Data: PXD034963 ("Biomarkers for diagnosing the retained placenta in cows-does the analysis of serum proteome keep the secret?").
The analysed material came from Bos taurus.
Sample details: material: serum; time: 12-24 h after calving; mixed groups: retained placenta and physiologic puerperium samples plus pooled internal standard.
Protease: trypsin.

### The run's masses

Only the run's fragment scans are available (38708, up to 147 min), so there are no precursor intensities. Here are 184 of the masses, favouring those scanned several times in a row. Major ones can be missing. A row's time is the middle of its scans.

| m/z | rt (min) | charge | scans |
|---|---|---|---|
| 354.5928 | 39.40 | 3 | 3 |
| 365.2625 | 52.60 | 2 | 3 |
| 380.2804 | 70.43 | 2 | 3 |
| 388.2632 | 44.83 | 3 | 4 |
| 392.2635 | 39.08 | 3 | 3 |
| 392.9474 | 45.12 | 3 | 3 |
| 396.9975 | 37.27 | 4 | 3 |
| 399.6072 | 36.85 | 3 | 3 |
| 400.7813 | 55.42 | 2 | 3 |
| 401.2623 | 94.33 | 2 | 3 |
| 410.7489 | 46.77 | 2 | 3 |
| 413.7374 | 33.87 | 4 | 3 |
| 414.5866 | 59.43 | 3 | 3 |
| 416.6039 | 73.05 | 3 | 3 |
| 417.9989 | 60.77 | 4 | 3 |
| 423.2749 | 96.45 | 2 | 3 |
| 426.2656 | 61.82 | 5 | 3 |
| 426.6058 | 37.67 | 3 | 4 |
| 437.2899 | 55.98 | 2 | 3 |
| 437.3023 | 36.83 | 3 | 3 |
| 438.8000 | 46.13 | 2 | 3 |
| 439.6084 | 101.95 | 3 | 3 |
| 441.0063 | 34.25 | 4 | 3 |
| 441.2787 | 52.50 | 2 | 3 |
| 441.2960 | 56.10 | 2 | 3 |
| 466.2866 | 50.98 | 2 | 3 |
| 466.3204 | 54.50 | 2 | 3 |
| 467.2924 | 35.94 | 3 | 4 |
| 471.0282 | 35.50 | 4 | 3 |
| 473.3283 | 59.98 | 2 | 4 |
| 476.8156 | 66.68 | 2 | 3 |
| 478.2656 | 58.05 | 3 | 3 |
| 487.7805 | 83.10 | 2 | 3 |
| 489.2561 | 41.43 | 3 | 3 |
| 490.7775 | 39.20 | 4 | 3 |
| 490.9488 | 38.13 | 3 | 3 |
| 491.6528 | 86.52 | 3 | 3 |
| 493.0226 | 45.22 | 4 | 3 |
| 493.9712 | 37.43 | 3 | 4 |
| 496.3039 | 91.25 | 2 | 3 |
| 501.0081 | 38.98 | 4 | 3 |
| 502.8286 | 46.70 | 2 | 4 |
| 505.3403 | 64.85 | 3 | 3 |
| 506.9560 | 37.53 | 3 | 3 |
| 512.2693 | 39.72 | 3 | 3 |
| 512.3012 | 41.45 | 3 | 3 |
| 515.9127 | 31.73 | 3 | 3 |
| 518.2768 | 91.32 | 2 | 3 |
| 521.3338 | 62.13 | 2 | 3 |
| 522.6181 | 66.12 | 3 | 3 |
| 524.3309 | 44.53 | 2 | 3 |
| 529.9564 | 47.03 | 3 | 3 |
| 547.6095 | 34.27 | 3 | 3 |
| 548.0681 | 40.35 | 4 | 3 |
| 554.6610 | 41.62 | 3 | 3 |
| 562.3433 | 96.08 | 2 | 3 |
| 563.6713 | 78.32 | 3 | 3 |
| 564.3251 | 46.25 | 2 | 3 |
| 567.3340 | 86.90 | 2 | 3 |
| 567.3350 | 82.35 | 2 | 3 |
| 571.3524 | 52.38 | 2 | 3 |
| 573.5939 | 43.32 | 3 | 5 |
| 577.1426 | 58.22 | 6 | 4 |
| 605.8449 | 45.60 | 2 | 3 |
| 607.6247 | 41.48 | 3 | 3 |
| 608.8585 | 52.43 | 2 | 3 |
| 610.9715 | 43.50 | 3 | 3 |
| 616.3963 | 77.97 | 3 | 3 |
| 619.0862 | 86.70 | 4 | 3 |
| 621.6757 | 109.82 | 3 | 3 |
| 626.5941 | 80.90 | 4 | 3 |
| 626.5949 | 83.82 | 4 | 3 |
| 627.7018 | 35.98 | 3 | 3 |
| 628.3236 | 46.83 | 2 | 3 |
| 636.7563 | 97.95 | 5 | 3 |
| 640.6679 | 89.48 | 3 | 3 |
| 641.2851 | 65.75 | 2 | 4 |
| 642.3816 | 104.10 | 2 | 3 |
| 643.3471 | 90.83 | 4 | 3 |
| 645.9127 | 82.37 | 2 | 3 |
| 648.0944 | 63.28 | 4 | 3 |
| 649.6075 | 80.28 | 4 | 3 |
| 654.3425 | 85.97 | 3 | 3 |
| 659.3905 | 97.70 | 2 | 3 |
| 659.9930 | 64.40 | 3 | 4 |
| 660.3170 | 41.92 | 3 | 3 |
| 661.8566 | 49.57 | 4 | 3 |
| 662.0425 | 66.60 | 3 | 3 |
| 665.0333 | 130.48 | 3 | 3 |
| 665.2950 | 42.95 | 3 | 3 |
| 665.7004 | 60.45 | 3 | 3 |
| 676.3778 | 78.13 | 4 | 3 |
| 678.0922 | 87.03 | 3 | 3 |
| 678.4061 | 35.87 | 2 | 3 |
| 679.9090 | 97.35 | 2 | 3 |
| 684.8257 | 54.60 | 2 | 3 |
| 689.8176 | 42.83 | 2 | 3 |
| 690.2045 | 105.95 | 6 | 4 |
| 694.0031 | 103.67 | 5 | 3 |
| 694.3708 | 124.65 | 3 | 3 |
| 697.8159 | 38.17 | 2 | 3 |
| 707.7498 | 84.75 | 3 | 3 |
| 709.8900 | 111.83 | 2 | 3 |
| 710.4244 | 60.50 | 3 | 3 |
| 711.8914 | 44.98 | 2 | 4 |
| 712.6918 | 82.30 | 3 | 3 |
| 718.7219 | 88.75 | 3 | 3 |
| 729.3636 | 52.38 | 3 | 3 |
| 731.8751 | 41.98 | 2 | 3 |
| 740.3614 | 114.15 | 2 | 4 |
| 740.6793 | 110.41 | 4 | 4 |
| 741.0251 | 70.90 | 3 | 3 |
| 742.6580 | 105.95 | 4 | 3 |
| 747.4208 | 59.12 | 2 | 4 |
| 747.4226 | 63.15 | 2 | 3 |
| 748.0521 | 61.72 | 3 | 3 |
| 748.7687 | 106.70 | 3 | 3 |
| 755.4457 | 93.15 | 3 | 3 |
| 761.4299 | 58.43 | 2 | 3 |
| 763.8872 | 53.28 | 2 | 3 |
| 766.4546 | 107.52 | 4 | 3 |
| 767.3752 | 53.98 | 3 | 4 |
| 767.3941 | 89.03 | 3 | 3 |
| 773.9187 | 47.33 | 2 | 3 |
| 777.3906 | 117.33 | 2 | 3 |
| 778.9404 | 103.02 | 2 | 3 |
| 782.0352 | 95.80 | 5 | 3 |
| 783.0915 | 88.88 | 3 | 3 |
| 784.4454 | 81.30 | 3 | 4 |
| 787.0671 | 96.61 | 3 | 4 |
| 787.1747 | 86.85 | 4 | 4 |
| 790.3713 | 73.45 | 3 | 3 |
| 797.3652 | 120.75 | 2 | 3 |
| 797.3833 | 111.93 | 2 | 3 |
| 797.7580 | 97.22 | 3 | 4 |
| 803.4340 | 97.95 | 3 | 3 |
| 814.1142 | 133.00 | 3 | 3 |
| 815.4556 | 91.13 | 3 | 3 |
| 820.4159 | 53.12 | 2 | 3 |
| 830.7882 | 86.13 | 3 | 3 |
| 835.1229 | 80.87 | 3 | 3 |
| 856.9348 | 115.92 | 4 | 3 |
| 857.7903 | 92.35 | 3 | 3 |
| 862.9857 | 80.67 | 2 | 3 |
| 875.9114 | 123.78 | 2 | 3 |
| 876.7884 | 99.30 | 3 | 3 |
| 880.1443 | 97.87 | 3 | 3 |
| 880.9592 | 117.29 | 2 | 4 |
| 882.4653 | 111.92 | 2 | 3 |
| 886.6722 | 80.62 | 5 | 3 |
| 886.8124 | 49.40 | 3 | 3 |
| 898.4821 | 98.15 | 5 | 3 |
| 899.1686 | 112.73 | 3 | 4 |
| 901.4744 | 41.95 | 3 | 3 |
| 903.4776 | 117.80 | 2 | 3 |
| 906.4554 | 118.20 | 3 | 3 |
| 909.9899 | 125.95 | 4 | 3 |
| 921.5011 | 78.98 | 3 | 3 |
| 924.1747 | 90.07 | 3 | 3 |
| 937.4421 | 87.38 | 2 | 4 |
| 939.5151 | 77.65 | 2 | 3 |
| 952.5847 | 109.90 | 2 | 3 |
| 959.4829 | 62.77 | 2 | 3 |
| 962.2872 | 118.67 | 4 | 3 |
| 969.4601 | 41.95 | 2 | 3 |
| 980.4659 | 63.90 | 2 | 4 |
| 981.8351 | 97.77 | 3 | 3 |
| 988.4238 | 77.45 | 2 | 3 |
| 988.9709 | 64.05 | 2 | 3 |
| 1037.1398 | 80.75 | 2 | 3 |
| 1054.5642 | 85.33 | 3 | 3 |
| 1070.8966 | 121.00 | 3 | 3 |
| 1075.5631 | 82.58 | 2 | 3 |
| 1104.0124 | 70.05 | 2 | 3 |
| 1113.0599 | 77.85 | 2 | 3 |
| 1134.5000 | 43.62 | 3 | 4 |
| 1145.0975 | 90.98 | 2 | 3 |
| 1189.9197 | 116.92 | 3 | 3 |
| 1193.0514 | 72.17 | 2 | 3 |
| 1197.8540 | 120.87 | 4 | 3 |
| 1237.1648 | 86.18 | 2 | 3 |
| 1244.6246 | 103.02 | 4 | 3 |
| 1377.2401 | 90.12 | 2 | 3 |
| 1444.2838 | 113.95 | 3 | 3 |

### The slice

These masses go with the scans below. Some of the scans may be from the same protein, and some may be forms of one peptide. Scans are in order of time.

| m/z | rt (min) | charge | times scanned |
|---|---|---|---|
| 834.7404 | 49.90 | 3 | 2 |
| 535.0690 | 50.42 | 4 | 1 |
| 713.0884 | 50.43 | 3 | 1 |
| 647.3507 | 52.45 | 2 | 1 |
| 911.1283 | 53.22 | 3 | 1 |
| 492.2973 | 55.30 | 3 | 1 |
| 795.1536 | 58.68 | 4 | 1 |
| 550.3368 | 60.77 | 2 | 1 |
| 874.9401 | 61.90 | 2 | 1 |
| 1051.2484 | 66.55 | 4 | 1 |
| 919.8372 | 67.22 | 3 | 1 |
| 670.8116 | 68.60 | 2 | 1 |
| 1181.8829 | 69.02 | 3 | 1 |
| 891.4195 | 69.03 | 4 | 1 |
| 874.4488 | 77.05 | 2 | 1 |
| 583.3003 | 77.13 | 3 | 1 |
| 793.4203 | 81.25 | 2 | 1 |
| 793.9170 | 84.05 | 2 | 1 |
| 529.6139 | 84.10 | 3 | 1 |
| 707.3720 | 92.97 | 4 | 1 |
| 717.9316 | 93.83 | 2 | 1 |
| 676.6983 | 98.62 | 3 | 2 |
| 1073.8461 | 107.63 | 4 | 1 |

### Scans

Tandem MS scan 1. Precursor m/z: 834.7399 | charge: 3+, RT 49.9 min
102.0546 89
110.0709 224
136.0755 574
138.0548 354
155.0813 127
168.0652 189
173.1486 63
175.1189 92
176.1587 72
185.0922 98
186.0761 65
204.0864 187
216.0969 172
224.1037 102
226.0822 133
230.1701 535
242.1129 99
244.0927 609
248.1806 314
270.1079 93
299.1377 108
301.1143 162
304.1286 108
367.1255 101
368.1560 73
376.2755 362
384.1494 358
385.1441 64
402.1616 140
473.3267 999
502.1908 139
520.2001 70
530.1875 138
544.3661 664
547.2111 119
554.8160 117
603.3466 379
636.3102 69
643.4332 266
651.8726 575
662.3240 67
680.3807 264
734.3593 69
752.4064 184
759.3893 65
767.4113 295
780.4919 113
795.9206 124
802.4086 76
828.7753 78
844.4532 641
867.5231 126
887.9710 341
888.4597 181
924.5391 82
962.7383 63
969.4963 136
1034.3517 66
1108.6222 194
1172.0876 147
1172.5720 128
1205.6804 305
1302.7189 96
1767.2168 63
Annotated peaks: 376.2755 [y1 +K(+229.16)] | 473.3267 [y2 +P] | 544.3661 [y3 +A] | 643.4332 [y4 +V] | 780.4919 [y5 +H] | 867.5231 [y6 +S] | 924.5391 [y7 +G] | 1108.6222 [y9 +PS] | 554.8160 [y9^2] | 1205.6804 [y10 +P] | 603.3466 [y10^2] | 1302.7189 [y11 +P] | 651.8726 [y11^2] | 680.3807 [y12^2 +G] | 752.4064 [y14^2 +GS] | 795.9206 [y15^2 +S] | 844.4532 [y16^2 +P] | 887.9710 [y17^2 +S] | 969.4963 [y18^2 +Y] | 244.0927 [b2 +NE] | 301.1143 [b3 +G] | 402.1616 [b4 +T] | 226.0822 [b2-H2O] | 384.1494 [b4-H2O] | 547.2111 [b5-H2O] | 216.0969 [a2] | 155.0813 [int. GP] | 185.0922 [int. SP] | 224.1037 [int. PSG-H2O] | 242.1129 [int. PSG] | 102.0546 [imm(E)] | 110.0709 [imm(H)] | 136.0755 [imm(Y)] | 230.1701 [intact tag]
Likeliest peptide: NEGTYYSPSGSGPPPSGSHVAPK(+229.16)
Certainty: 0.99

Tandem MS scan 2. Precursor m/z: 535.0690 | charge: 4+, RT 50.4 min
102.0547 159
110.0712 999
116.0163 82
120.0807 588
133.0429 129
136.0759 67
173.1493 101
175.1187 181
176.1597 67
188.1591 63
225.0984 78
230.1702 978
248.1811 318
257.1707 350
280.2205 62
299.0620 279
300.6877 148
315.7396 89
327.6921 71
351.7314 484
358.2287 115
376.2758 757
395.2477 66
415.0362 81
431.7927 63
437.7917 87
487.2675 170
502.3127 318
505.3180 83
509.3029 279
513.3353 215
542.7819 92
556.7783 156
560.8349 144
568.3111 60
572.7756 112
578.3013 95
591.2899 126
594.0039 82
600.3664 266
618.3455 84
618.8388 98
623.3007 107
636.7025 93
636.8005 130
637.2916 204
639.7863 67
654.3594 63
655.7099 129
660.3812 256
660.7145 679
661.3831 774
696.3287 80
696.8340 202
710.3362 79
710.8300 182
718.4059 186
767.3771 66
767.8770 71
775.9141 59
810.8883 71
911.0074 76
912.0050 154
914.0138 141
Annotated peaks: 376.2758 [y1 +K(+229.16)] | 505.3180 [y2 +E] | 431.7927 [y3^2 +K(+229.16)] | 560.8349 [y5^2 +EE] | 618.3455 [y6^2 +D] | 718.4059 [y8^2 +SL] | 775.9141 [y9^2 +D] | 351.7314 [b2^2 +(+229.16)-K(+229.16)D] | 395.2477 [b3^2 +S] | 509.3029 [b5^2 +LD] | 102.0547 [imm(E)] | 230.1702 [intact tag]
Likeliest peptide: (+229.16)-K(+229.16)DSLDEEK(+229.16)EK(+229.16)
Certainty: 0.99

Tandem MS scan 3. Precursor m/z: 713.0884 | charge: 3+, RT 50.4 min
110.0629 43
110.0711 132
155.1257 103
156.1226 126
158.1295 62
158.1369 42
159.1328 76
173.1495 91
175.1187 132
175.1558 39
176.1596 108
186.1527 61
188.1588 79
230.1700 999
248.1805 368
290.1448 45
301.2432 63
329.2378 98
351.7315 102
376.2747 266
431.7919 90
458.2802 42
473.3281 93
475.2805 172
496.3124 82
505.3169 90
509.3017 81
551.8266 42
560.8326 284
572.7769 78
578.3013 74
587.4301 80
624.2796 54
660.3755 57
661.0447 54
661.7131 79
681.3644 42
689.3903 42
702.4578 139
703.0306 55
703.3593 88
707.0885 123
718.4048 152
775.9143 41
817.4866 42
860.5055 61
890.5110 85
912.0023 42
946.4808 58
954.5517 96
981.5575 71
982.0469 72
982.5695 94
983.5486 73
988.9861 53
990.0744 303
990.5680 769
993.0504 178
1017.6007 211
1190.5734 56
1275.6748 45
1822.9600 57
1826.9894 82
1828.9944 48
Same neutral mass as scan 2, at another charge and at about the same time. Shared peaks include scan 2's b2^2, b5^2, y1, y2, y3^2, y5^2, y8^2 and y9^2.
Annotated peaks: 376.2747 [y1 +K(+229.16)] | 505.3169 [y2 +E] | 431.7919 [y3^2 +K(+229.16)] | 496.3124 [y4^2 +E] | 560.8326 [y5^2 +E] | 718.4048 [y8^2 +SLD] | 775.9143 [y9^2 +D] | 587.4301 [b1 +(+229.16)-K(+229.16)] | 702.4578 [b2 +D] | 351.7315 [b2^2] | 1017.6007 [b5 +SLD] | 509.3017 [b5^2] | 1275.6748 [b7 +EE] | 551.8266 [y5-H2O^2] | 707.0885 [p-H2O^3] | 230.1700 [intact tag]
Likeliest peptide: (+229.16)-K(+229.16)DSLDEEK(+229.16)EK(+229.16)
Certainty: 0.99

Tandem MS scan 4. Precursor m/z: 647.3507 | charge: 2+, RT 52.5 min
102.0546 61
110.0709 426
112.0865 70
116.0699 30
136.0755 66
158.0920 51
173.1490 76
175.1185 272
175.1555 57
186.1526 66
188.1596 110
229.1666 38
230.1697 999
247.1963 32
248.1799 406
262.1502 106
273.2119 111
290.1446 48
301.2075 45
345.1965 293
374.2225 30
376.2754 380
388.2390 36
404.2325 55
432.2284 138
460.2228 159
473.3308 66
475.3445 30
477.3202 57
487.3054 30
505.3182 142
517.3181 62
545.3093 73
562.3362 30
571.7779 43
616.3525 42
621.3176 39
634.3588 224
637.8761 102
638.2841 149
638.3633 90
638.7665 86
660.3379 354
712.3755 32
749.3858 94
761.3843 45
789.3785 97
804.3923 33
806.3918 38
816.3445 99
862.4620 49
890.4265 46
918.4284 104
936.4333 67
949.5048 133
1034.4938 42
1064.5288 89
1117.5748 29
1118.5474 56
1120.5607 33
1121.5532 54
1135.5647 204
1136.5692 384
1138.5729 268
Annotated peaks: 376.2754 [y1 +K(+229.16)] | 505.3182 [y2 +E] | 634.3588 [y3 +E] | 749.3858 [y4 +D] | 862.4620 [y5 +L] | 949.5048 [y6 +S] | 345.1965 [b1 +(+229.16)-D] | 432.2284 [b2 +S] | 545.3093 [b3 +L] | 660.3379 [b4 +D] | 789.3785 [b5 +E] | 918.4284 [b6 +E] | 487.3054 [y2-H2O] | 616.3525 [y3-H2O] | 404.2325 [a2] | 517.3181 [a3] | 761.3843 [a5] | 890.4265 [a6] | 102.0546 [imm(E)] | 230.1697 [intact tag]
Likeliest peptide: (+229.16)-DSLDEEK(+229.16)
Certainty: 0.99

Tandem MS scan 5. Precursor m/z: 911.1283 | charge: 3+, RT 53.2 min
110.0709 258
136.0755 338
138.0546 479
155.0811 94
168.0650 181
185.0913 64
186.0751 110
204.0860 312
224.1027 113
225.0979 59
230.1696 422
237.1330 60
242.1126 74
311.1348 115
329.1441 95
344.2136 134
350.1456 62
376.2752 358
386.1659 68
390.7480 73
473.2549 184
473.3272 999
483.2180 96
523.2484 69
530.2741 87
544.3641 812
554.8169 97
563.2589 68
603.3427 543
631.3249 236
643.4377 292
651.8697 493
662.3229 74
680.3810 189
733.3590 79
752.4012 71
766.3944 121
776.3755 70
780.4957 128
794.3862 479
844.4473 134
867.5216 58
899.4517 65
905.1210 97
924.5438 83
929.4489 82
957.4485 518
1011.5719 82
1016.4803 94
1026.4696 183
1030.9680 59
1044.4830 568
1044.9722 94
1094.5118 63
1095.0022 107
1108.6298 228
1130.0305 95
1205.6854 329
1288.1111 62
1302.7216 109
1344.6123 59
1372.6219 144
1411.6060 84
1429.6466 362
Relative to scan 1, this peptide measures about 229.17 Da heavier. Recurring here: scan 1's y9^2, y10, y10^2, y11, y11^2, y12^2, y14^2 and y16^2. Moved by the same mass: scan 1's b2 to 473.2549, b3 to 530.2741, b4 to 631.3249.
Annotated peaks: 376.2752 [y1 +K(+229.16)] | 473.3272 [y2 +P] | 544.3641 [y3 +A] | 643.4377 [y4 +V] | 780.4957 [y5 +H] | 390.7480 [y5^2] | 867.5216 [y6 +S] | 924.5438 [y7 +G] | 1011.5719 [y8 +S] | 1108.6298 [y9 +P] | 554.8169 [y9^2] | 1205.6854 [y10 +P] | 603.3427 [y10^2] | 1302.7216 [y11 +P] | 651.8697 [y11^2] | 680.3810 [y12^2 +G] | 752.4012 [y14^2 +GS] | 844.4473 [y16^2 +PS] | 344.2136 [b1 +(+229.16)-N] | 473.2549 [b2 +E] | 530.2741 [b3 +G] | 631.3249 [b4 +T] | 794.3862 [b5 +Y] | 957.4485 [b6 +Y] | 1044.4830 [b7 +S] | 1372.6219 [b11] | 1429.6466 [b12 +G] | 1044.9722 [b19^2] | 1094.5118 [b20^2 +V] | 1130.0305 [b21^2 +A] | 776.3755 [b5-H2O] | 1026.4696 [b7-H2O] | 766.3944 [a5] | 929.4489 [a6] | 1016.4803 [a7] | 905.1210 [p-H2O^3] | 155.0811 [int. GP] | 185.0913 [int. SP] | 224.1027 [int. PSG-H2O] | 225.0979 [int. SH] | 237.1330 [int. HV] | 242.1126 [int. PSG] | 329.1441 [int. SPSG] | 386.1659 [int. PSGSG] | 483.2180 [int. PSGSGP] | 523.2484 [int. PPPSGS] | 563.2589 [int. PPSGSH] | 110.0709 [imm(H)] | 136.0755 [imm(Y)] | 230.1696 [intact tag]
Likeliest peptide: (+229.16)-NEGTYYSPSGSGPPPSGSHVAPK(+229.16)
Certainty: 0.99

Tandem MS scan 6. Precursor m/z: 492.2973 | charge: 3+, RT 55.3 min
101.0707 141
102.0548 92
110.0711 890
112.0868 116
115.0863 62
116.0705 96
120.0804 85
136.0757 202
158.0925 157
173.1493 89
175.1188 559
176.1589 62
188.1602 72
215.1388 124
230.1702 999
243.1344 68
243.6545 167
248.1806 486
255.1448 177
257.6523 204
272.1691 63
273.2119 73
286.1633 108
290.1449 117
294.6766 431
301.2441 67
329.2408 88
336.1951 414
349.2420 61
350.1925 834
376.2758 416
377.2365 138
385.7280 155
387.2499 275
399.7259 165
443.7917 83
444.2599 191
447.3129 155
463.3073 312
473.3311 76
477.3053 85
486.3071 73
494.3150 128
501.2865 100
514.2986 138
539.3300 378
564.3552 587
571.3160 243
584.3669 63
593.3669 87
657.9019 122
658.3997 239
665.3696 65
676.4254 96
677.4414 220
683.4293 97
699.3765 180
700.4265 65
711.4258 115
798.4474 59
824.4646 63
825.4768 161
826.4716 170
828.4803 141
Annotated peaks: 376.2758 [y1 +K(+229.16)] | 463.3073 [y2 +S] | 564.3552 [y3 +T] | 677.4414 [y4 +L] | 377.2365 [b1 +(+229.16)-F] | 514.2986 [b2 +H] | 257.6523 [b2^2] | 571.3160 [b3 +G] | 286.1633 [b3^2] | 699.3765 [b4 +Q] | 350.1925 [b4^2] | 798.4474 [b5 +V] | 399.7259 [b5^2] | 349.2420 [a1] | 486.3071 [a2] | 101.0707 [imm(Q)] | 110.0711 [imm(H)] | 120.0804 [imm(F)] | 230.1702 [intact tag]
Likeliest peptide: (+229.16)-FHGQVLTSK(+229.16)
Certainty: 0.99

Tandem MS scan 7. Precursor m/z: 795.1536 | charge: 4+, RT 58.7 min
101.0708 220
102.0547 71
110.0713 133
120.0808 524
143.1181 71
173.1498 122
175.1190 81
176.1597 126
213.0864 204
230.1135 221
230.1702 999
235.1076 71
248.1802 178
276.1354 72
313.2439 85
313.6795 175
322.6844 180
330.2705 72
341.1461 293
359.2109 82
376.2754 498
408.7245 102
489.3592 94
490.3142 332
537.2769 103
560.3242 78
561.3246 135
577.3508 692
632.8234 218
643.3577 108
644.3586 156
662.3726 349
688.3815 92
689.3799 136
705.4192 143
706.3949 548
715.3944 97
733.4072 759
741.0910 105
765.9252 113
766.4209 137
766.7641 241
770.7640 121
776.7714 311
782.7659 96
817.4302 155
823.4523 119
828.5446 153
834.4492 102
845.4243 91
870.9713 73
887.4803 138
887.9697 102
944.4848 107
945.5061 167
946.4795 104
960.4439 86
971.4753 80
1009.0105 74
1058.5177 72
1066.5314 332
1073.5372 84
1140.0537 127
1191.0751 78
Annotated peaks: 376.2754 [y1 +K(+229.16)] | 490.3142 [y2 +N] | 577.3508 [y3 +S] | 706.3949 [y4 +E] | 834.4492 [y5 +Q] | 971.4753 [y12^2] | 1191.0751 [y16^2] | 560.3242 [y3-NH3] | 688.3815 [y4-H2O] | 817.4302 [y5-NH3] | 408.7245 [y5-H2O^2] | 561.3246 [b3-CH4SO] | 662.3726 [b4-CH4SO] | 733.4072 [b5-CH4SO] | 341.1461 [int. PDQ] | 101.0708 [imm(Q)] | 102.0547 [imm(E)] | 120.0808 [imm(F)] | 230.1702 [intact tag]
Likeliest peptide: (+229.16)-M(+15.99)FTTAPDQVDK(+229.16)EN(+0.98)EDFQESNK(+229.16)
Certainty: 0.45
Runners-up: (+229.16)-M(+15.99)FTTAPDQVDK(+229.16)ENEDFQESNK(+229.16) via the M+1 peak (confidence 0.40)
A deamidated peptide is hard to tell from a heavier isotope of the unmodified one.

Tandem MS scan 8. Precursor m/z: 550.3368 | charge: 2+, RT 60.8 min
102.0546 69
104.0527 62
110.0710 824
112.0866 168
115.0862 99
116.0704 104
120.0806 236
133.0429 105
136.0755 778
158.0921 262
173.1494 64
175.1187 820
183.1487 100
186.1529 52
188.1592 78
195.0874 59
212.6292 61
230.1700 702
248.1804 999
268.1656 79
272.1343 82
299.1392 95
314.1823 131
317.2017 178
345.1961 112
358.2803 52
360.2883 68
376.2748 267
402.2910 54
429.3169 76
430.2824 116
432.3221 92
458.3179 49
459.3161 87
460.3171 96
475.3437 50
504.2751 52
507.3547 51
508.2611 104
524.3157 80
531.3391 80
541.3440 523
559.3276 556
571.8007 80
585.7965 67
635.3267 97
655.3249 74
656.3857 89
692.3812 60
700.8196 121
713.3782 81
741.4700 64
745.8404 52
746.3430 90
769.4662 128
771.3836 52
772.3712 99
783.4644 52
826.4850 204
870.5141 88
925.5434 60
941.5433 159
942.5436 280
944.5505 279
Annotated peaks: 175.1187 [y1 +R] | 541.3440 [y5] | 783.4644 [y7 +IE] | 317.2017 [b1 +(+229.16)-S] | 430.2824 [b2 +I] | 559.3276 [b3 +E] | 656.3857 [b4 +P] | 769.4662 [b5 +I] | 826.4850 [b6 +G] | 925.5434 [b7 +V] | 158.0921 [y1-NH3] | 314.1823 [y3-NH3] | 524.3157 [y5-NH3] | 402.2910 [a2] | 531.3391 [a3] | 741.4700 [a5] | 268.1656 [int. PIG] | 102.0546 [imm(E)] | 112.0866 [imm(R-NH3)] | 230.1700 [intact tag]
Likeliest peptide: (+229.16)-SIEPIGVR
Certainty: 0.99

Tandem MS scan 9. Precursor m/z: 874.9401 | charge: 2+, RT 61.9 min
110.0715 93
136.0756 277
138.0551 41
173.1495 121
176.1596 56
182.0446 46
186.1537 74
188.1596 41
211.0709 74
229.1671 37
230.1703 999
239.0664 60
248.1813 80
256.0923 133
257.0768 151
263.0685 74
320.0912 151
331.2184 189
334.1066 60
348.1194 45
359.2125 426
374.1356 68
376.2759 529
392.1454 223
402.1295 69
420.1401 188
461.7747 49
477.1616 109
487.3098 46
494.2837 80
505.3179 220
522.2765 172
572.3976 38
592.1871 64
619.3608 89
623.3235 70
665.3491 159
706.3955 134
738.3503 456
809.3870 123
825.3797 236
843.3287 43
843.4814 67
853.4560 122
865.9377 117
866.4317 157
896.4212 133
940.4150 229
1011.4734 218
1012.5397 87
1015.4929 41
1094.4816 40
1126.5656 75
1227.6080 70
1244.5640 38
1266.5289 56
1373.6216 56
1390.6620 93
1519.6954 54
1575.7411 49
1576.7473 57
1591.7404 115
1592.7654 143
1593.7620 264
Annotated peaks: 376.2759 [y1 +K(+229.16)] | 505.3179 [y2 +Q(+0.98)] | 619.3608 [y3 +N] | 706.3955 [y4 +S] | 853.4560 [y5 +F] | 1126.5656 [y8 +DAS] | 1227.6080 [y9 +T] | 1390.6620 [y10 +Y] | 359.2125 [b1 +(+229.16)-E] | 522.2765 [b2 +Y] | 623.3235 [b3 +T] | 738.3503 [b4 +D] | 809.3870 [b5 +A] | 896.4212 [b6 +S] | 1244.5640 [b9 +FSN] | 487.3098 [y2-H2O] | 331.2184 [a1] | 494.2837 [a2] | 865.9377 [p-H2O^2] | 866.4317 [p-NH3^2] | 136.0756 [imm(Y)] | 230.1703 [intact tag]
Likeliest peptide: (+229.16)-EYTDASFSNQ(+0.98)K(+229.16)
Certainty: 0.98

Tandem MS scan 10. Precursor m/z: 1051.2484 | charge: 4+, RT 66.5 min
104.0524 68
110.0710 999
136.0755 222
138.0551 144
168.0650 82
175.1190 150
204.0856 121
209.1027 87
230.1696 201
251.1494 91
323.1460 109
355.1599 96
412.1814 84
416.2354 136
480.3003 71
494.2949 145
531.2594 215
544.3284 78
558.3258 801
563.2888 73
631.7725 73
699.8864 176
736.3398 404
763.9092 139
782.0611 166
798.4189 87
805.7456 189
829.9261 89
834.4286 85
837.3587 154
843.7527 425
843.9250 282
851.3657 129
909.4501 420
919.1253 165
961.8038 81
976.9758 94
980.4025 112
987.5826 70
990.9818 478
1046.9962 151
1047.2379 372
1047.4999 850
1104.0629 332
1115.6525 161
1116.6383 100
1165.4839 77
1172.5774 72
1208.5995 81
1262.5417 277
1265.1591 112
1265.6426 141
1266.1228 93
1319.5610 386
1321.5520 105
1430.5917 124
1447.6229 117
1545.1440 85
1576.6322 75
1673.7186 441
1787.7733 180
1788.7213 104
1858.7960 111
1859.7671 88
Annotated peaks: 175.1190 [y1 +R] | 736.3398 [y6] | 851.3657 [y7 +D] | 980.4025 [y8 +E] | 1165.4839 [y10 +GQ] | 1262.5417 [y11 +P] | 631.7725 [y11^2] | 1319.5610 [y12 +G] | 1447.6229 [y13 +Q] | 1673.7186 [y15 +PE] | 837.3587 [y15^2] | 1787.7733 [y16 +N] | 1858.7960 [y17 +A] | 416.2354 [b2 +(+229.16)-AD] | 531.2594 [b3 +D] | 987.5826 [b5 +K(+229.16)V] | 494.2949 [b5^2] | 1115.6525 [b6 +Q] | 558.3258 [b6^2] | 699.8864 [b9^2 +PGE] | 763.9092 [b10^2 +Q] | 843.9250 [b11^2 +C(+57.02)] | 909.4501 [b12^2 +M] | 990.9818 [b13^2 +Y] | 1104.0629 [b15^2 +IL] | 1172.5774 [b16^2 +H] | 782.0611 [b16^3] | 805.7456 [b17^3 +A] | 843.7527 [b18^3 +N] | 919.1253 [b20^3 +PE] | 961.8038 [b21^3 +Q] | 1430.5917 [y13-NH3] | 1046.9962 [p-NH3^4] | 209.1027 [int. HA] | 251.1494 [int. LH] | 323.1460 [int. HAN] | 355.1599 [int. PEQ] | 412.1814 [int. QPGE] | 104.0524 [imm(M)] | 110.0710 [imm(H)] | 136.0755 [imm(Y)] | 230.1696 [intact tag] | 1047.2379 [p-NH3^4+i]
Likeliest peptide: (+229.16)-ADDK(+229.16)VQPGEQC(+57.02)MYILHANPEQGPGQEDSNC(+57.02)VTR
Certainty: 0.99

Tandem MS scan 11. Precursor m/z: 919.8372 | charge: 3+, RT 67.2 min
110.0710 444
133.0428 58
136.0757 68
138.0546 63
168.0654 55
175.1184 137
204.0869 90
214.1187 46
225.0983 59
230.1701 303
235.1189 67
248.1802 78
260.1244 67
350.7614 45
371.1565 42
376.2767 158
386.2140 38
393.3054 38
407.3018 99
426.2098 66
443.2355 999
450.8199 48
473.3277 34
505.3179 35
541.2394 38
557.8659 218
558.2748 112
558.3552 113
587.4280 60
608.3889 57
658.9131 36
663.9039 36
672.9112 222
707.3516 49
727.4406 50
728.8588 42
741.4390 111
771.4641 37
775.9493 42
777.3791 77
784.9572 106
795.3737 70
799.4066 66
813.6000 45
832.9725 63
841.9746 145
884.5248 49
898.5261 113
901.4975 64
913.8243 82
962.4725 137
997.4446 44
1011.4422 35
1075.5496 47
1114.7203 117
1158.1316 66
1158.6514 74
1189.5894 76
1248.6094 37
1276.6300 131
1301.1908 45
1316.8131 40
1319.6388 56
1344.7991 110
Annotated peaks: 175.1184 [y1 +R] | 386.2140 [y3 +PN] | 443.2355 [y4 +G] | 799.4066 [y7 +LQN(+0.98)] | 962.4725 [y8 +Y] | 1075.5496 [y9 +I] | 1189.5894 [y10 +N] | 1276.6300 [y11 +S] | 707.3516 [y12^2 +H] | 587.4280 [b1 +(+229.16)-K(+229.16)] | 350.7614 [b2^2 +L] | 813.6000 [b3 +I] | 407.3018 [b3^2] | 450.8199 [b4^2 +S] | 1114.7203 [b6 +VD] | 557.8659 [b6^2] | 608.3889 [b7^2 +T] | 1344.7991 [b8 +E] | 672.9112 [b8^2] | 741.4390 [b9^2 +H] | 784.9572 [b10^2 +S] | 841.9746 [b11^2 +N] | 898.5261 [b12^2 +I] | 1158.1316 [b16^2] | 426.2098 [y4-NH3] | 541.2394 [y5-NH3] | 663.9039 [b8-H2O^2] | 775.9493 [b10-H2O^2] | 832.9725 [b11-H2O^2] | 1316.8131 [a8] | 913.8243 [p-H2O^3] | 225.0983 [int. HS] | 110.0710 [imm(H)] | 136.0757 [imm(Y)] | 230.1701 [intact tag]
Likeliest peptide: (+229.16)-K(+229.16)LISVDTEHSNIYLQN(+0.98)GPNR
Certainty: 0.99

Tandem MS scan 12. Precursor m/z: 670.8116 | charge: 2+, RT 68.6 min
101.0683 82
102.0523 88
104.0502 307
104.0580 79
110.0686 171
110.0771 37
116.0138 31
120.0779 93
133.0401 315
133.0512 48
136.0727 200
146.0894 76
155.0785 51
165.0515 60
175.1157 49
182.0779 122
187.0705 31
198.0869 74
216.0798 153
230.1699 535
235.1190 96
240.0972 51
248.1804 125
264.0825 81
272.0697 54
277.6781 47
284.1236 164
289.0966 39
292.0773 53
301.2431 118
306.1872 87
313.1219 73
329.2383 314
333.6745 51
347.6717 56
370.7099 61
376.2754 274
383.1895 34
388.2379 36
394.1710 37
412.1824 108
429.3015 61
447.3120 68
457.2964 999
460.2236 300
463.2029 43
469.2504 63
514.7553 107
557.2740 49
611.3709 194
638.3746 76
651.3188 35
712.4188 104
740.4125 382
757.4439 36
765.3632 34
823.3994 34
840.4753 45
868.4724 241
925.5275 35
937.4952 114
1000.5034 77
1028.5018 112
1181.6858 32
Annotated peaks: 313.1219 [y2 +MY] | 329.2383 [b1 +(+229.16)-V] | 457.2964 [b2 +Q] | 611.3709 [b4 +PG] | 740.4125 [b5 +E] | 868.4724 [b6 +Q] | 1028.5018 [b7 +C(+57.02)] | 301.2431 [a1] | 429.3015 [a2] | 712.4188 [a5] | 840.4753 [a6] | 1000.5034 [a7] | 187.0705 [int. GE] | 264.0825 [int. C(+57.02)M-CO] | 284.1236 [int. PGE] | 289.0966 [int. QC(+57.02)] | 292.0773 [int. C(+57.02)M] | 412.1824 [int. QPGE] | 230.1699 [intact tag]
Likeliest peptide: (+229.16)-VQPGEQC(+57.02)MY
Certainty: 0.99

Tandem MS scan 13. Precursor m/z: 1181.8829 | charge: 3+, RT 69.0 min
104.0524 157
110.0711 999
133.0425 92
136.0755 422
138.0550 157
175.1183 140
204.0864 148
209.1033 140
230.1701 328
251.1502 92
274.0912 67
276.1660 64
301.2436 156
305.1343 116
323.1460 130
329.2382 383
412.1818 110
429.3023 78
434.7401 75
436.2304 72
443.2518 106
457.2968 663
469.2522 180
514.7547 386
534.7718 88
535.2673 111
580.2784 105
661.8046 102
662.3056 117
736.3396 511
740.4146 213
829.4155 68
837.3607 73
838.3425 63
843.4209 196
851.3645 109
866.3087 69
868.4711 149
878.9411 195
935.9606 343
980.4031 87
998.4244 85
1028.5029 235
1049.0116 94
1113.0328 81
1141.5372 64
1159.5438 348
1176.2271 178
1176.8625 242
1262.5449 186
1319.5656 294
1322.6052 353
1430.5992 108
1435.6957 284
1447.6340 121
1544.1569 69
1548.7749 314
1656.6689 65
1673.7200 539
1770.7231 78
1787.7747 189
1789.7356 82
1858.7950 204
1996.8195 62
Against scan 10, this peptide measures about 658.34 Da lighter. Shared peaks include that scan's y8, y11, y12, y13, y15, y15^2, y16 and y17. Moved by the same mass, divided by the ion's charge: that scan's b5 to 329.2382 (b1 here), b16^2 to 843.4209 (b12^2 here).
Annotated peaks: 175.1183 [y1 +R] | 276.1660 [y2 +T] | 535.2673 [y4 +C(+57.02)V] | 736.3396 [y6 +SN] | 851.3645 [y7 +D] | 980.4031 [y8 +E] | 1262.5449 [y11 +PGQ] | 1319.5656 [y12 +G] | 1447.6340 [y13 +Q] | 1673.7200 [y15 +PE] | 837.3607 [y15^2] | 1787.7747 [y16 +N] | 1858.7950 [y17 +A] | 998.4244 [y18^2 +H] | 1544.1569 [y27^2] | 329.2382 [b1 +(+229.16)-V] | 457.2968 [b2 +Q] | 740.4146 [b5 +PGE] | 868.4711 [b6 +Q] | 1028.5029 [b7 +C(+57.02)] | 1159.5438 [b8 +M] | 1322.6052 [b9 +Y] | 1435.6957 [b10 +I] | 1548.7749 [b11 +L] | 843.4209 [b12^2 +H] | 878.9411 [b13^2 +A] | 935.9606 [b14^2 +N] | 1049.0116 [b16^2 +PE] | 1113.0328 [b17^2 +Q] | 1141.5372 [b18^2 +G] | 1430.5992 [y13-NH3] | 1770.7231 [y16-NH3] | 301.2436 [a1] | 429.3023 [a2] | 209.1033 [int. HA] | 251.1502 [int. LH] | 323.1460 [int. HAN] | 412.1818 [int. QPGE] | 436.2304 [int. LHAN] | 104.0524 [imm(M)] | 110.0711 [imm(H)] | 133.0425 [imm(C(cam))] | 136.0755 [imm(Y)] | 230.1701 [intact tag]
Likeliest peptide: (+229.16)-VQPGEQC(+57.02)MYILHANPEQGPGQEDSNC(+57.02)VTR
Certainty: 0.99

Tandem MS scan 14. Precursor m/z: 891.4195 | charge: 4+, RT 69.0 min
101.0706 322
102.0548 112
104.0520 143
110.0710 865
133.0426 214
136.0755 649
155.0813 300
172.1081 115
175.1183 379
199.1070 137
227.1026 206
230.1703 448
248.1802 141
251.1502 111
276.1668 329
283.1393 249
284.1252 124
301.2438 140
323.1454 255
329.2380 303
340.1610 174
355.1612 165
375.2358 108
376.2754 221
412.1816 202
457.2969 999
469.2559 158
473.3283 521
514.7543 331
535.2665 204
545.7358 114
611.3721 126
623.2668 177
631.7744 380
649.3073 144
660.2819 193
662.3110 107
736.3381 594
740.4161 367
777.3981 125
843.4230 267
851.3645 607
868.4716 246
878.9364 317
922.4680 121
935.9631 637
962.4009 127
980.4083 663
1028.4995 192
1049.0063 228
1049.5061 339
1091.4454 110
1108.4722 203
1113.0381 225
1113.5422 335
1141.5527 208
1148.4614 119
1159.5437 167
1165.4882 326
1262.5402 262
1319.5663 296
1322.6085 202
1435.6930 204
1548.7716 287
Annotated peaks: 175.1183 [y1 +R] | 276.1668 [y2 +T] | 375.2358 [y3 +V] | 535.2665 [y4 +C(+57.02)] | 649.3073 [y5 +N] | 736.3381 [y6 +S] | 851.3645 [y7 +D] | 980.4083 [y8 +E] | 1108.4722 [y9 +Q] | 1165.4882 [y10 +G] | 1262.5402 [y11 +P] | 631.7744 [y11^2] | 1319.5663 [y12 +G] | 660.2819 [y12^2] | 329.2380 [b1 +(+229.16)-V] | 457.2969 [b2 +Q] | 611.3721 [b4 +PG] | 740.4161 [b5 +E] | 868.4716 [b6 +Q] | 1028.4995 [b7 +C(+57.02)] | 1159.5437 [b8 +M] | 1322.6085 [b9 +Y] | 1435.6930 [b10 +I] | 1548.7716 [b11 +L] | 843.4230 [b12^2 +H] | 878.9364 [b13^2 +A] | 935.9631 [b14^2 +N] | 962.4009 [y8-H2O] | 1091.4454 [y9-NH3] | 545.7358 [y9-H2O^2] | 1148.4614 [y10-NH3] | 623.2668 [y11-NH3^2] | 301.2438 [a1] | 155.0813 [int. PG] | 251.1502 [int. LH] | 283.1393 [int. QPG] | 284.1252 [int. PGE] | 323.1454 [int. HAN] | 340.1610 [int. QGPG] | 412.1816 [int. QPGE] | 101.0706 [imm(Q)] | 102.0548 [imm(E)] | 104.0520 [imm(M)] | 110.0710 [imm(H)] | 133.0426 [imm(C(cam))] | 136.0755 [imm(Y)] | 230.1703 [intact tag]
Likeliest peptide: (+229.16)-VQPGEQC(+57.02)MYILHANP(+15.99)EQGPGQEDSNC(+57.02)VTR via the M+3 peak
Certainty: 0.80
Runners-up: (+229.16)-VQPGEQC(+57.02)MYILHANPEQGP(+15.99)GQEDSNC(+57.02)VTR via the M+3 peak (confidence 0.10)
Too few site-determining ions to place the modification firmly.

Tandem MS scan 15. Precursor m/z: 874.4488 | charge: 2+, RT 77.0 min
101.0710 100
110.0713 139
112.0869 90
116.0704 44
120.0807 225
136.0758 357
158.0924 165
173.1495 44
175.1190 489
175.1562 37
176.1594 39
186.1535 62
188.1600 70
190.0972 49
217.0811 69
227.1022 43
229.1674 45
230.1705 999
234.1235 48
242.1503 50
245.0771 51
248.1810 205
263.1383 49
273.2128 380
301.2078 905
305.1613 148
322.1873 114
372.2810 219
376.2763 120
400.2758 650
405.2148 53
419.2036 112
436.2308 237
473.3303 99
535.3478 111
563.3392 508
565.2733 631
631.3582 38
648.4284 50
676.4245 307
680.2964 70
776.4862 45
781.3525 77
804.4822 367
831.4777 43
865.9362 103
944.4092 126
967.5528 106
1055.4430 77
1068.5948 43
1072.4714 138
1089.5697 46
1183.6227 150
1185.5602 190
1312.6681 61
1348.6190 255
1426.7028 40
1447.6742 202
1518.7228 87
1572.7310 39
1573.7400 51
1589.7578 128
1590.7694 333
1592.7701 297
Annotated peaks: 175.1190 [y1 +R] | 322.1873 [y2 +F] | 436.2308 [y3 +N] | 565.2733 [y4 +E] | 680.2964 [y5 +D] | 781.3525 [y6 +T] | 944.4092 [y7 +Y] | 1072.4714 [y8 +Q] | 1185.5602 [y9 +L] | 1348.6190 [y10 +Y] | 1447.6742 [y11 +V] | 301.2078 [b1 +(+229.16)-A] | 400.2758 [b2 +V] | 563.3392 [b3 +Y] | 676.4245 [b4 +L] | 804.4822 [b5 +Q] | 967.5528 [b6 +Y] | 1068.5948 [b7 +T] | 1183.6227 [b8 +D] | 1312.6681 [b9 +E] | 1426.7028 [b10 +N] | 158.0924 [y1-NH3] | 305.1613 [y2-NH3] | 419.2036 [y3-NH3] | 1055.4430 [y8-NH3] | 273.2128 [a1] | 372.2810 [a2] | 535.3478 [a3] | 648.4284 [a4] | 776.4862 [a5] | 865.9362 [p-NH3^2] | 217.0811 [int. TD] | 242.1503 [int. LQ] | 245.0771 [int. DE] | 263.1383 [int. VY] | 405.2148 [int. YLQ] | 101.0710 [imm(Q)] | 112.0869 [imm(R-NH3)] | 120.0807 [imm(F)] | 136.0758 [imm(Y)] | 230.1705 [intact tag]
Likeliest peptide: (+229.16)-AVYLQYTDENFR
Certainty: 0.99

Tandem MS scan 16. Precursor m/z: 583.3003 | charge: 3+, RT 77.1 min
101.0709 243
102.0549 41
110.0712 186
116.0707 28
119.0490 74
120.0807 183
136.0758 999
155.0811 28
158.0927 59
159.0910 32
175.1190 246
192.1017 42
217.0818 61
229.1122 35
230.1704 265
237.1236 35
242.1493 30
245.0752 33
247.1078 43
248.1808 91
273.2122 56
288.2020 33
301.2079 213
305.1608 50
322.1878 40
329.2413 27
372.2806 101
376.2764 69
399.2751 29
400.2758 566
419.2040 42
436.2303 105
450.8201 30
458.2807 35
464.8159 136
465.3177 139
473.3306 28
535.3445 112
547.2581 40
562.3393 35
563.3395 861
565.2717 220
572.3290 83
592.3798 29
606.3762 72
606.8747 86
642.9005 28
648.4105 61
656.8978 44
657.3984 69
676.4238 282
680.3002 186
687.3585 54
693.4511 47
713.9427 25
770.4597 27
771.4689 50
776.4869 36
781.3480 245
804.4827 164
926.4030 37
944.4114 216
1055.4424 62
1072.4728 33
Same neutral mass as scan 15, at another charge and at about the same time. The peaks in common include that scan's y1, y2, y3, y4, y5, y6, y7 and y8.
Annotated peaks: 175.1190 [y1 +R] | 322.1878 [y2 +F] | 436.2303 [y3 +N] | 565.2717 [y4 +E] | 680.3002 [y5 +D] | 781.3480 [y6 +T] | 944.4114 [y7 +Y] | 1072.4728 [y8 +Q] | 301.2079 [b1 +(+229.16)-A] | 400.2758 [b2 +V] | 563.3395 [b3 +Y] | 676.4238 [b4 +L] | 804.4827 [b5 +Q] | 158.0927 [y1-NH3] | 305.1608 [y2-NH3] | 419.2040 [y3-NH3] | 547.2581 [y4-H2O] | 926.4030 [y7-H2O] | 1055.4424 [y8-NH3] | 273.2122 [a1] | 372.2806 [a2] | 535.3445 [a3] | 776.4869 [a5] | 217.0818 [int. TD] | 242.1493 [int. LQ] | 245.0752 [int. DE] | 101.0709 [imm(Q)] | 102.0549 [imm(E)] | 120.0807 [imm(F)] | 136.0758 [imm(Y)] | 230.1704 [intact tag]
Likeliest peptide: (+229.16)-AVYLQYTDENFR
Certainty: 0.99

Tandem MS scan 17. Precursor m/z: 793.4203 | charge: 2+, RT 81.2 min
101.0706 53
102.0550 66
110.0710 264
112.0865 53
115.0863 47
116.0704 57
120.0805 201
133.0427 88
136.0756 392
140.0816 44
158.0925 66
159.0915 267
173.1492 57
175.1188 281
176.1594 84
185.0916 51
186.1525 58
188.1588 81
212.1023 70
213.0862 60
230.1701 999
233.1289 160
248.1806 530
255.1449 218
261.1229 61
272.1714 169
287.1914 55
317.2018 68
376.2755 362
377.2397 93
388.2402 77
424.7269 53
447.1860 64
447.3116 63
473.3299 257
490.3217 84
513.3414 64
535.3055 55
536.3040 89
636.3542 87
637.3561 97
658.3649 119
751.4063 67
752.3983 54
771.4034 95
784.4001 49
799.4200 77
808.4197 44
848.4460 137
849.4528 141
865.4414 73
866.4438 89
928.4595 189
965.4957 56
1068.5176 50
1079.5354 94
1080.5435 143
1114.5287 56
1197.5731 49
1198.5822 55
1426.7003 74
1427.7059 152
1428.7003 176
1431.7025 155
Annotated peaks: 175.1188 [y1 +R] | 272.1714 [y2 +P] | 658.3649 [y5 +WTV] | 1198.5822 [y9] | 287.1914 [b1 +(+229.16)-G] | 388.2402 [b2 +T] | 535.3055 [b3 +F] | 636.3542 [b4 +T] | 799.4200 [b5 +Y] | 928.4595 [b6 +E] | 1114.5287 [b7 +W] | 158.0925 [y1-NH3] | 255.1449 [y2-NH3] | 1197.5731 [b8-H2O] | 784.4001 [p-H2O^2] | 102.0550 [imm(E)] | 112.0865 [imm(R-NH3)] | 120.0805 [imm(F)] | 136.0756 [imm(Y)] | 159.0915 [imm(W)] | 230.1701 [intact tag]
Likeliest peptide: (+229.16)-GTFTYEWTVPR
Certainty: 0.90

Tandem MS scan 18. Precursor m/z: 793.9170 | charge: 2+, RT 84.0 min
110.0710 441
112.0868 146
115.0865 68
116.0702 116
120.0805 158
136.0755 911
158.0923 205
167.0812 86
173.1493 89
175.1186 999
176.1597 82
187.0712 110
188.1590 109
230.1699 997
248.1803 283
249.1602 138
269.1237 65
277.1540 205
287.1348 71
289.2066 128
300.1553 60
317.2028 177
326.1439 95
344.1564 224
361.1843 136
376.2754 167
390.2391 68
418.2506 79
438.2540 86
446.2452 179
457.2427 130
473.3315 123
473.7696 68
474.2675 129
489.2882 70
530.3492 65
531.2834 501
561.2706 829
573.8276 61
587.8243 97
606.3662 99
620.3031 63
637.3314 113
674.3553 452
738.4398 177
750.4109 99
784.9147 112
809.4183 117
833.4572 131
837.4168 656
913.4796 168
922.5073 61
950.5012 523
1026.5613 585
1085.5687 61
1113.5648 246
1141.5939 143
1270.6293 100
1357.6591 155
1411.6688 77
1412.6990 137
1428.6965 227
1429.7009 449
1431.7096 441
Annotated peaks: 175.1186 [y1 +R] | 361.1843 [y3 +GE] | 474.2675 [y4 +L] | 637.3314 [y5 +Y] | 750.4109 [y6 +L] | 913.4796 [y7 +Y] | 457.2427 [y7^2] | 1026.5613 [y8 +L] | 1141.5939 [y9 +D] | 1270.6293 [y10 +E] | 317.2028 [b1 +(+229.16)-S] | 446.2452 [b2 +E] | 561.2706 [b3 +D] | 674.3553 [b4 +L] | 837.4168 [b5 +Y] | 950.5012 [b6 +L] | 1113.5648 [b7 +Y] | 158.0923 [y1-NH3] | 287.1348 [y2-NH3] | 344.1564 [y3-NH3] | 620.3031 [y5-NH3] | 289.2066 [a1] | 418.2506 [a2] | 809.4183 [a5] | 922.5073 [a6] | 1085.5687 [a7] | 784.9147 [p-H2O^2] | 187.0712 [int. GE] | 249.1602 [int. LY-CO] | 277.1540 [int. LY] | 300.1553 [int. LGE] | 390.2391 [int. LYL] | 112.0868 [imm(R-NH3)] | 136.0755 [imm(Y)] | 230.1699 [intact tag]
Likeliest peptide: (+229.16)-SEDLYLYLGER
Certainty: 0.99

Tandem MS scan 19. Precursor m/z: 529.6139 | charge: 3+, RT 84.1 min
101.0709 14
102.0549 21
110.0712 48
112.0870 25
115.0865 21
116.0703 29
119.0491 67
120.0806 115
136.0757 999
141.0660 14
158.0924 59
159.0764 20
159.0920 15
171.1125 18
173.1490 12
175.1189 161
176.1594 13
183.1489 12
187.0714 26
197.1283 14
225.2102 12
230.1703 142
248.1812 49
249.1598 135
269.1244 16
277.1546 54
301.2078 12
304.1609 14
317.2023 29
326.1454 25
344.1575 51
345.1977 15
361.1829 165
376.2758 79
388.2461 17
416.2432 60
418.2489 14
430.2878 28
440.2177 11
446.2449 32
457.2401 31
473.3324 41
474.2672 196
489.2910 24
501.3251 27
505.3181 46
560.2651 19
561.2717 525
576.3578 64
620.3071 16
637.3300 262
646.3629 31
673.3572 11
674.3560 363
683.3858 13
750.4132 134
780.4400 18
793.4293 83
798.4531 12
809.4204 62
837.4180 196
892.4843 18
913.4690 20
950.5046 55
The same neutral mass as scan 18, at another charge and at about the same time. The peaks in common include that scan's b6, y1, y3, y4, y5, y6, y7 and y7^2.
Annotated peaks: 175.1189 [y1 +R] | 304.1609 [y2 +E] | 361.1829 [y3 +G] | 474.2672 [y4 +L] | 637.3300 [y5 +Y] | 750.4132 [y6 +L] | 913.4690 [y7 +Y] | 457.2401 [y7^2] | 317.2023 [b1 +(+229.16)-S] | 446.2449 [b2 +E] | 561.2717 [b3 +D] | 674.3560 [b4 +L] | 837.4180 [b5 +Y] | 950.5046 [b6 +L] | 158.0924 [y1-NH3] | 344.1575 [y3-NH3] | 620.3071 [y5-NH3] | 418.2489 [a2] | 646.3629 [a4] | 809.4204 [a5] | 159.0764 [int. GE-CO] | 171.1125 [int. LG] | 187.0714 [int. GE] | 249.1598 [int. LY-CO] | 277.1546 [int. LY] | 440.2177 [int. YLY] | 102.0549 [imm(E)] | 112.0870 [imm(R-NH3)] | 136.0757 [imm(Y)] | 230.1703 [intact tag]
Likeliest peptide: (+229.16)-SEDLYLYLGER
Certainty: 0.99

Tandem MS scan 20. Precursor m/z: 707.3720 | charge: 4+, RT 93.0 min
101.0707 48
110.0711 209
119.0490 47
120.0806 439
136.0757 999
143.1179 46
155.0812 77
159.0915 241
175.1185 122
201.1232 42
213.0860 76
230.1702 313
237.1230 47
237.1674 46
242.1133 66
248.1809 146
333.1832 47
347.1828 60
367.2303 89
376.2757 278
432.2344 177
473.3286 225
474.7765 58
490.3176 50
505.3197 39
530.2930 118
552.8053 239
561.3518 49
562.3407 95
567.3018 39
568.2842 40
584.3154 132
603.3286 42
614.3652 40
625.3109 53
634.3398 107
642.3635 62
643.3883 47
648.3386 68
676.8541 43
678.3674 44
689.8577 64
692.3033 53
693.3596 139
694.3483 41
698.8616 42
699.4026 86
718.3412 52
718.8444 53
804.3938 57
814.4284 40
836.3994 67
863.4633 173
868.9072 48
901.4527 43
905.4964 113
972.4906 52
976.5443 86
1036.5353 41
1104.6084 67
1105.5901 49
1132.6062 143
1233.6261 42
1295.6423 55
Annotated peaks: 376.2757 [y1 +K(+229.16)] | 505.3197 [y2 +E] | 562.3407 [y3 +G] | 699.4026 [y4 +H] | 814.4284 [y5 +D] | 901.4527 [y6 +S] | 972.4906 [y7 +A] | 568.2842 [y8^2 +Y] | 625.3109 [y9^2 +N] | 718.3412 [y10^2 +W] | 804.3938 [y12^2 +TA] | 868.9072 [y13^2 +E] | 367.2303 [b1 +(+229.16)-H] | 530.2930 [b2 +Y] | 693.3596 [b3 +Y] | 347.1828 [b3^2] | 863.4633 [b5 +IG] | 432.2344 [b5^2] | 976.5443 [b6 +I] | 110.0711 [imm(H)] | 136.0757 [imm(Y)] | 159.0915 [imm(W)] | 230.1702 [intact tag] | 718.8444 [y10^2+i]
Likeliest peptide: (+229.16)-HYYIGIIETAWNYASDHGEK(+229.16) via the M+1 peak
Certainty: 0.90

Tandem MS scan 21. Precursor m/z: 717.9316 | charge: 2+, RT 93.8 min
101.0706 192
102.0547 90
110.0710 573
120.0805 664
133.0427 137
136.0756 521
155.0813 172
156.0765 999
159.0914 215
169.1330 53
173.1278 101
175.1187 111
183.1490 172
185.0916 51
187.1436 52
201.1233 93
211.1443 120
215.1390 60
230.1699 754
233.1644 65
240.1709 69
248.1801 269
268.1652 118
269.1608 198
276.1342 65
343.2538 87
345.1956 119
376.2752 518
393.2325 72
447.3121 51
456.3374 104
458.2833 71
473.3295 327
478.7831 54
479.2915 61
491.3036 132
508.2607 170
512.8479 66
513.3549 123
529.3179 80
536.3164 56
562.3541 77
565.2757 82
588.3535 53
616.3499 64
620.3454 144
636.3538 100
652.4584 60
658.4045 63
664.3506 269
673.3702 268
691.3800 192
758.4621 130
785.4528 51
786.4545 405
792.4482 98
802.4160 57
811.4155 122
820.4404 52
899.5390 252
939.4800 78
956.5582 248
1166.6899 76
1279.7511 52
Annotated peaks: 156.0765 [y1 +H] | 269.1608 [y2 +I] | 479.2915 [y4 +PL] | 536.3164 [y5 +G] | 345.1956 [b1 +(+229.16)-D] | 458.2833 [b2 +I] | 529.3179 [b3 +A] | 616.3499 [b4 +S] | 673.3702 [b5 +G] | 786.4545 [b6 +L] | 899.5390 [b7 +I] | 956.5582 [b8 +G] | 1166.6899 [b10 +PL] | 588.3535 [a4] | 758.4621 [a6] | 268.1652 [int. IGP] | 110.0710 [imm(H)] | 230.1699 [intact tag]
Likeliest peptide: (+229.16)-DIASGLIGPLIH
Certainty: 0.99

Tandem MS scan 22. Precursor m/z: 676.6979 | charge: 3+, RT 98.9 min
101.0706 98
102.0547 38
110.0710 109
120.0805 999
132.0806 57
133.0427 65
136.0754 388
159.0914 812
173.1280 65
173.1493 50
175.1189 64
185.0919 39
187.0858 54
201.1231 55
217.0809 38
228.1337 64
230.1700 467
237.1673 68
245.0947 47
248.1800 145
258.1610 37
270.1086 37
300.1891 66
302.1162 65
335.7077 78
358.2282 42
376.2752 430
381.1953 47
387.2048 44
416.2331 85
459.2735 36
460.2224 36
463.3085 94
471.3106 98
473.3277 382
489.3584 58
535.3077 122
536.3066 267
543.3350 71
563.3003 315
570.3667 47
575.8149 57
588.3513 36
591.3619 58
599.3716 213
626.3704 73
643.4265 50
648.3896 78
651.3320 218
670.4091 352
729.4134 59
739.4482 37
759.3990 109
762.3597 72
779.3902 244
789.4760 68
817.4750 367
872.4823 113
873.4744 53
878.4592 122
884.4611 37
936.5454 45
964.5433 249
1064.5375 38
Annotated peaks: 376.2752 [y1 +K(+229.16)] | 536.3066 [y2 +C(+57.02)] | 651.3320 [y3 +D] | 779.3902 [y4 +Q] | 878.4592 [y5 +V] | 1064.5375 [y6 +W] | 358.2282 [b2 +(+229.16)-AG] | 471.3106 [b3 +L] | 599.3716 [b4 +Q] | 670.4091 [b5 +A] | 817.4750 [b6 +F] | 964.5433 [b7 +F] | 762.3597 [y4-NH3] | 381.1953 [y4-H2O^2] | 789.4760 [a6] | 936.5454 [a7] | 228.1337 [int. VQ] | 101.0706 [imm(Q)] | 120.0805 [imm(F)] | 133.0427 [imm(C(cam))] | 159.0914 [imm(W)] | 230.1700 [intact tag]
Likeliest peptide: (+229.16)-AGLQAFFWVQDC(+57.02)K(+229.16)
Certainty: 0.99

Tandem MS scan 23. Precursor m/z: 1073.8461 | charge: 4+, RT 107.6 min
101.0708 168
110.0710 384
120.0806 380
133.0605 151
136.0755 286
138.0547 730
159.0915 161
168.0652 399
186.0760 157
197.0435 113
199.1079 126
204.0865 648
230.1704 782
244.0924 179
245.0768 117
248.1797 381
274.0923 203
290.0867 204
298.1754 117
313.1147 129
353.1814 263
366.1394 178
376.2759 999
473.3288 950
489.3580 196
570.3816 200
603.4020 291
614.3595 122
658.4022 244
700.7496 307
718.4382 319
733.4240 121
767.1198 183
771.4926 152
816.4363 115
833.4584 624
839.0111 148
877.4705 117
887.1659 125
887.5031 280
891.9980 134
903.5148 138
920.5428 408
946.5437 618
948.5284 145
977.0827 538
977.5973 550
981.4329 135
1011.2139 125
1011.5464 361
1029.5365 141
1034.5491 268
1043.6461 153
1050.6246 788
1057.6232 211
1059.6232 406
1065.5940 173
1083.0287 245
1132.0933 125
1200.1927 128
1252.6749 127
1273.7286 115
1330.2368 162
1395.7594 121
Annotated peaks: 376.2759 [y1 +K(+229.16)] | 489.3580 [y2 +I] | 603.4020 [y3 +N] | 833.4584 [y5 +DD] | 946.5437 [y6 +L] | 1059.6232 [y7 +L] | 816.4363 [y12^2] | 1200.1927 [b14^2] | 1273.7286 [b15^2 +F] | 1395.7594 [b17^2 +DE] | 120.0806 [imm(F)] | 136.0755 [imm(Y)] | 230.1704 [intact tag]
Likeliest peptide: (+229.16)-LK(+229.16)DVDK(+229.16)EFYLFP(+15.99)TVFDENESLLLDDNIK(+229.16)
Certainty: 0.30

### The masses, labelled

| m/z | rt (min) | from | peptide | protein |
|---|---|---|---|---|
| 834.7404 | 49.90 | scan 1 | NEGTYYSPSGSGPPPSGSHVAPK(+229.16) | ferroxidase (A0A3Q1NJB1) |
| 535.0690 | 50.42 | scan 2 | (+229.16)-K(+229.16)DSLDEEK(+229.16)EK(+229.16) | ferroxidase (A0A3Q1NJB1) |
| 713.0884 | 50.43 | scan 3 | (+229.16)-K(+229.16)DSLDEEK(+229.16)EK(+229.16) | ferroxidase (A0A3Q1NJB1) |
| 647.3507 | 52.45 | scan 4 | (+229.16)-DSLDEEK(+229.16) | ferroxidase (A0A3Q1NJB1) |
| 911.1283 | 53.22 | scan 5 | (+229.16)-NEGTYYSPSGSGPPPSGSHVAPK(+229.16) | ferroxidase (A0A3Q1NJB1) |
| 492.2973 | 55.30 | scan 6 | (+229.16)-FHGQVLTSK(+229.16) | ferroxidase (A0A3Q1NJB1) |
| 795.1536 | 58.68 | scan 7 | (+229.16)-M(+15.99)FTTAPDQVDK(+229.16)EN(+0.98)EDFQESNK(+229.16) (uncertain) | ferroxidase (A0A3Q1NJB1) |
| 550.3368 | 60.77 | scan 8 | (+229.16)-SIEPIGVR | ferroxidase (A0A3Q1NJB1) |
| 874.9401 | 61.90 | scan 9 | (+229.16)-EYTDASFSNQ(+0.98)K(+229.16) | ferroxidase (A0A3Q1NJB1) |
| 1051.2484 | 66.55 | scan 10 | (+229.16)-ADDK(+229.16)VQPGEQC(+57.02)MYILHANPEQGPGQEDSNC(+57.02)VTR | ferroxidase (A0A3Q1NJB1) |
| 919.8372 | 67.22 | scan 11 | (+229.16)-K(+229.16)LISVDTEHSNIYLQN(+0.98)GPNR | ferroxidase (A0A3Q1NJB1) |
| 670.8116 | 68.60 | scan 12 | (+229.16)-VQPGEQC(+57.02)MY | ferroxidase (A0A3Q1NJB1) |
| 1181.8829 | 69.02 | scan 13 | (+229.16)-VQPGEQC(+57.02)MYILHANPEQGPGQEDSNC(+57.02)VTR | ferroxidase (A0A3Q1NJB1) |
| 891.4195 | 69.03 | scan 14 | (+229.16)-VQPGEQC(+57.02)MYILHANP(+15.99)EQGPGQEDSNC(+57.02)VTR via the M+3 peak (site uncertain) | ferroxidase (A0A3Q1NJB1) |
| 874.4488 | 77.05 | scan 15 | (+229.16)-AVYLQYTDENFR | ferroxidase (A0A3Q1NJB1) |
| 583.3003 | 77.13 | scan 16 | (+229.16)-AVYLQYTDENFR | ferroxidase (A0A3Q1NJB1) |
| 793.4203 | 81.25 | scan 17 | (+229.16)-GTFTYEWTVPR | ferroxidase (A0A3Q1NJB1) |
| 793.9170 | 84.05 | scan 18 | (+229.16)-SEDLYLYLGER | ferroxidase (A0A3Q1NJB1) |
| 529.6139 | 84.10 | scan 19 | (+229.16)-SEDLYLYLGER | ferroxidase (A0A3Q1NJB1) |
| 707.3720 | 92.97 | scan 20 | (+229.16)-HYYIGIIETAWNYASDHGEK(+229.16) via the M+1 peak | ferroxidase (A0A3Q1NJB1) |
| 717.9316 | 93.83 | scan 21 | (+229.16)-DIASGLIGPLIH | ferroxidase (A0A3Q1NJB1) |
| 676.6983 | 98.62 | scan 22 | (+229.16)-AGLQAFFWVQDC(+57.02)K(+229.16) | ferroxidase (A0A3Q1NJB1) |
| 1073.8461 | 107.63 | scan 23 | (+229.16)-LK(+229.16)DVDK(+229.16)EFYLFP(+15.99)TVFDENESLLLDDNIK(+229.16) (only a guess) | ferroxidase (A0A3Q1NJB1), if the peptide is right |

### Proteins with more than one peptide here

- Scans 1, 2, 3, 4, 5, 6, 7, 8, 9, 10, 11, 12, 13, 14, 15, 16, 17, 18, 19, 20, 21 and 22: 17 peptides of ferroxidase (CP, A0A3Q1NJB1). These scans cover residues 23-62, 70-81, 145-177, 188-199, 202-211, 299-307, 346-358, 426-436, 473-480, 485-518, 594-614 and 717-727 of its 1060 residues. Scan 23 may belong here too.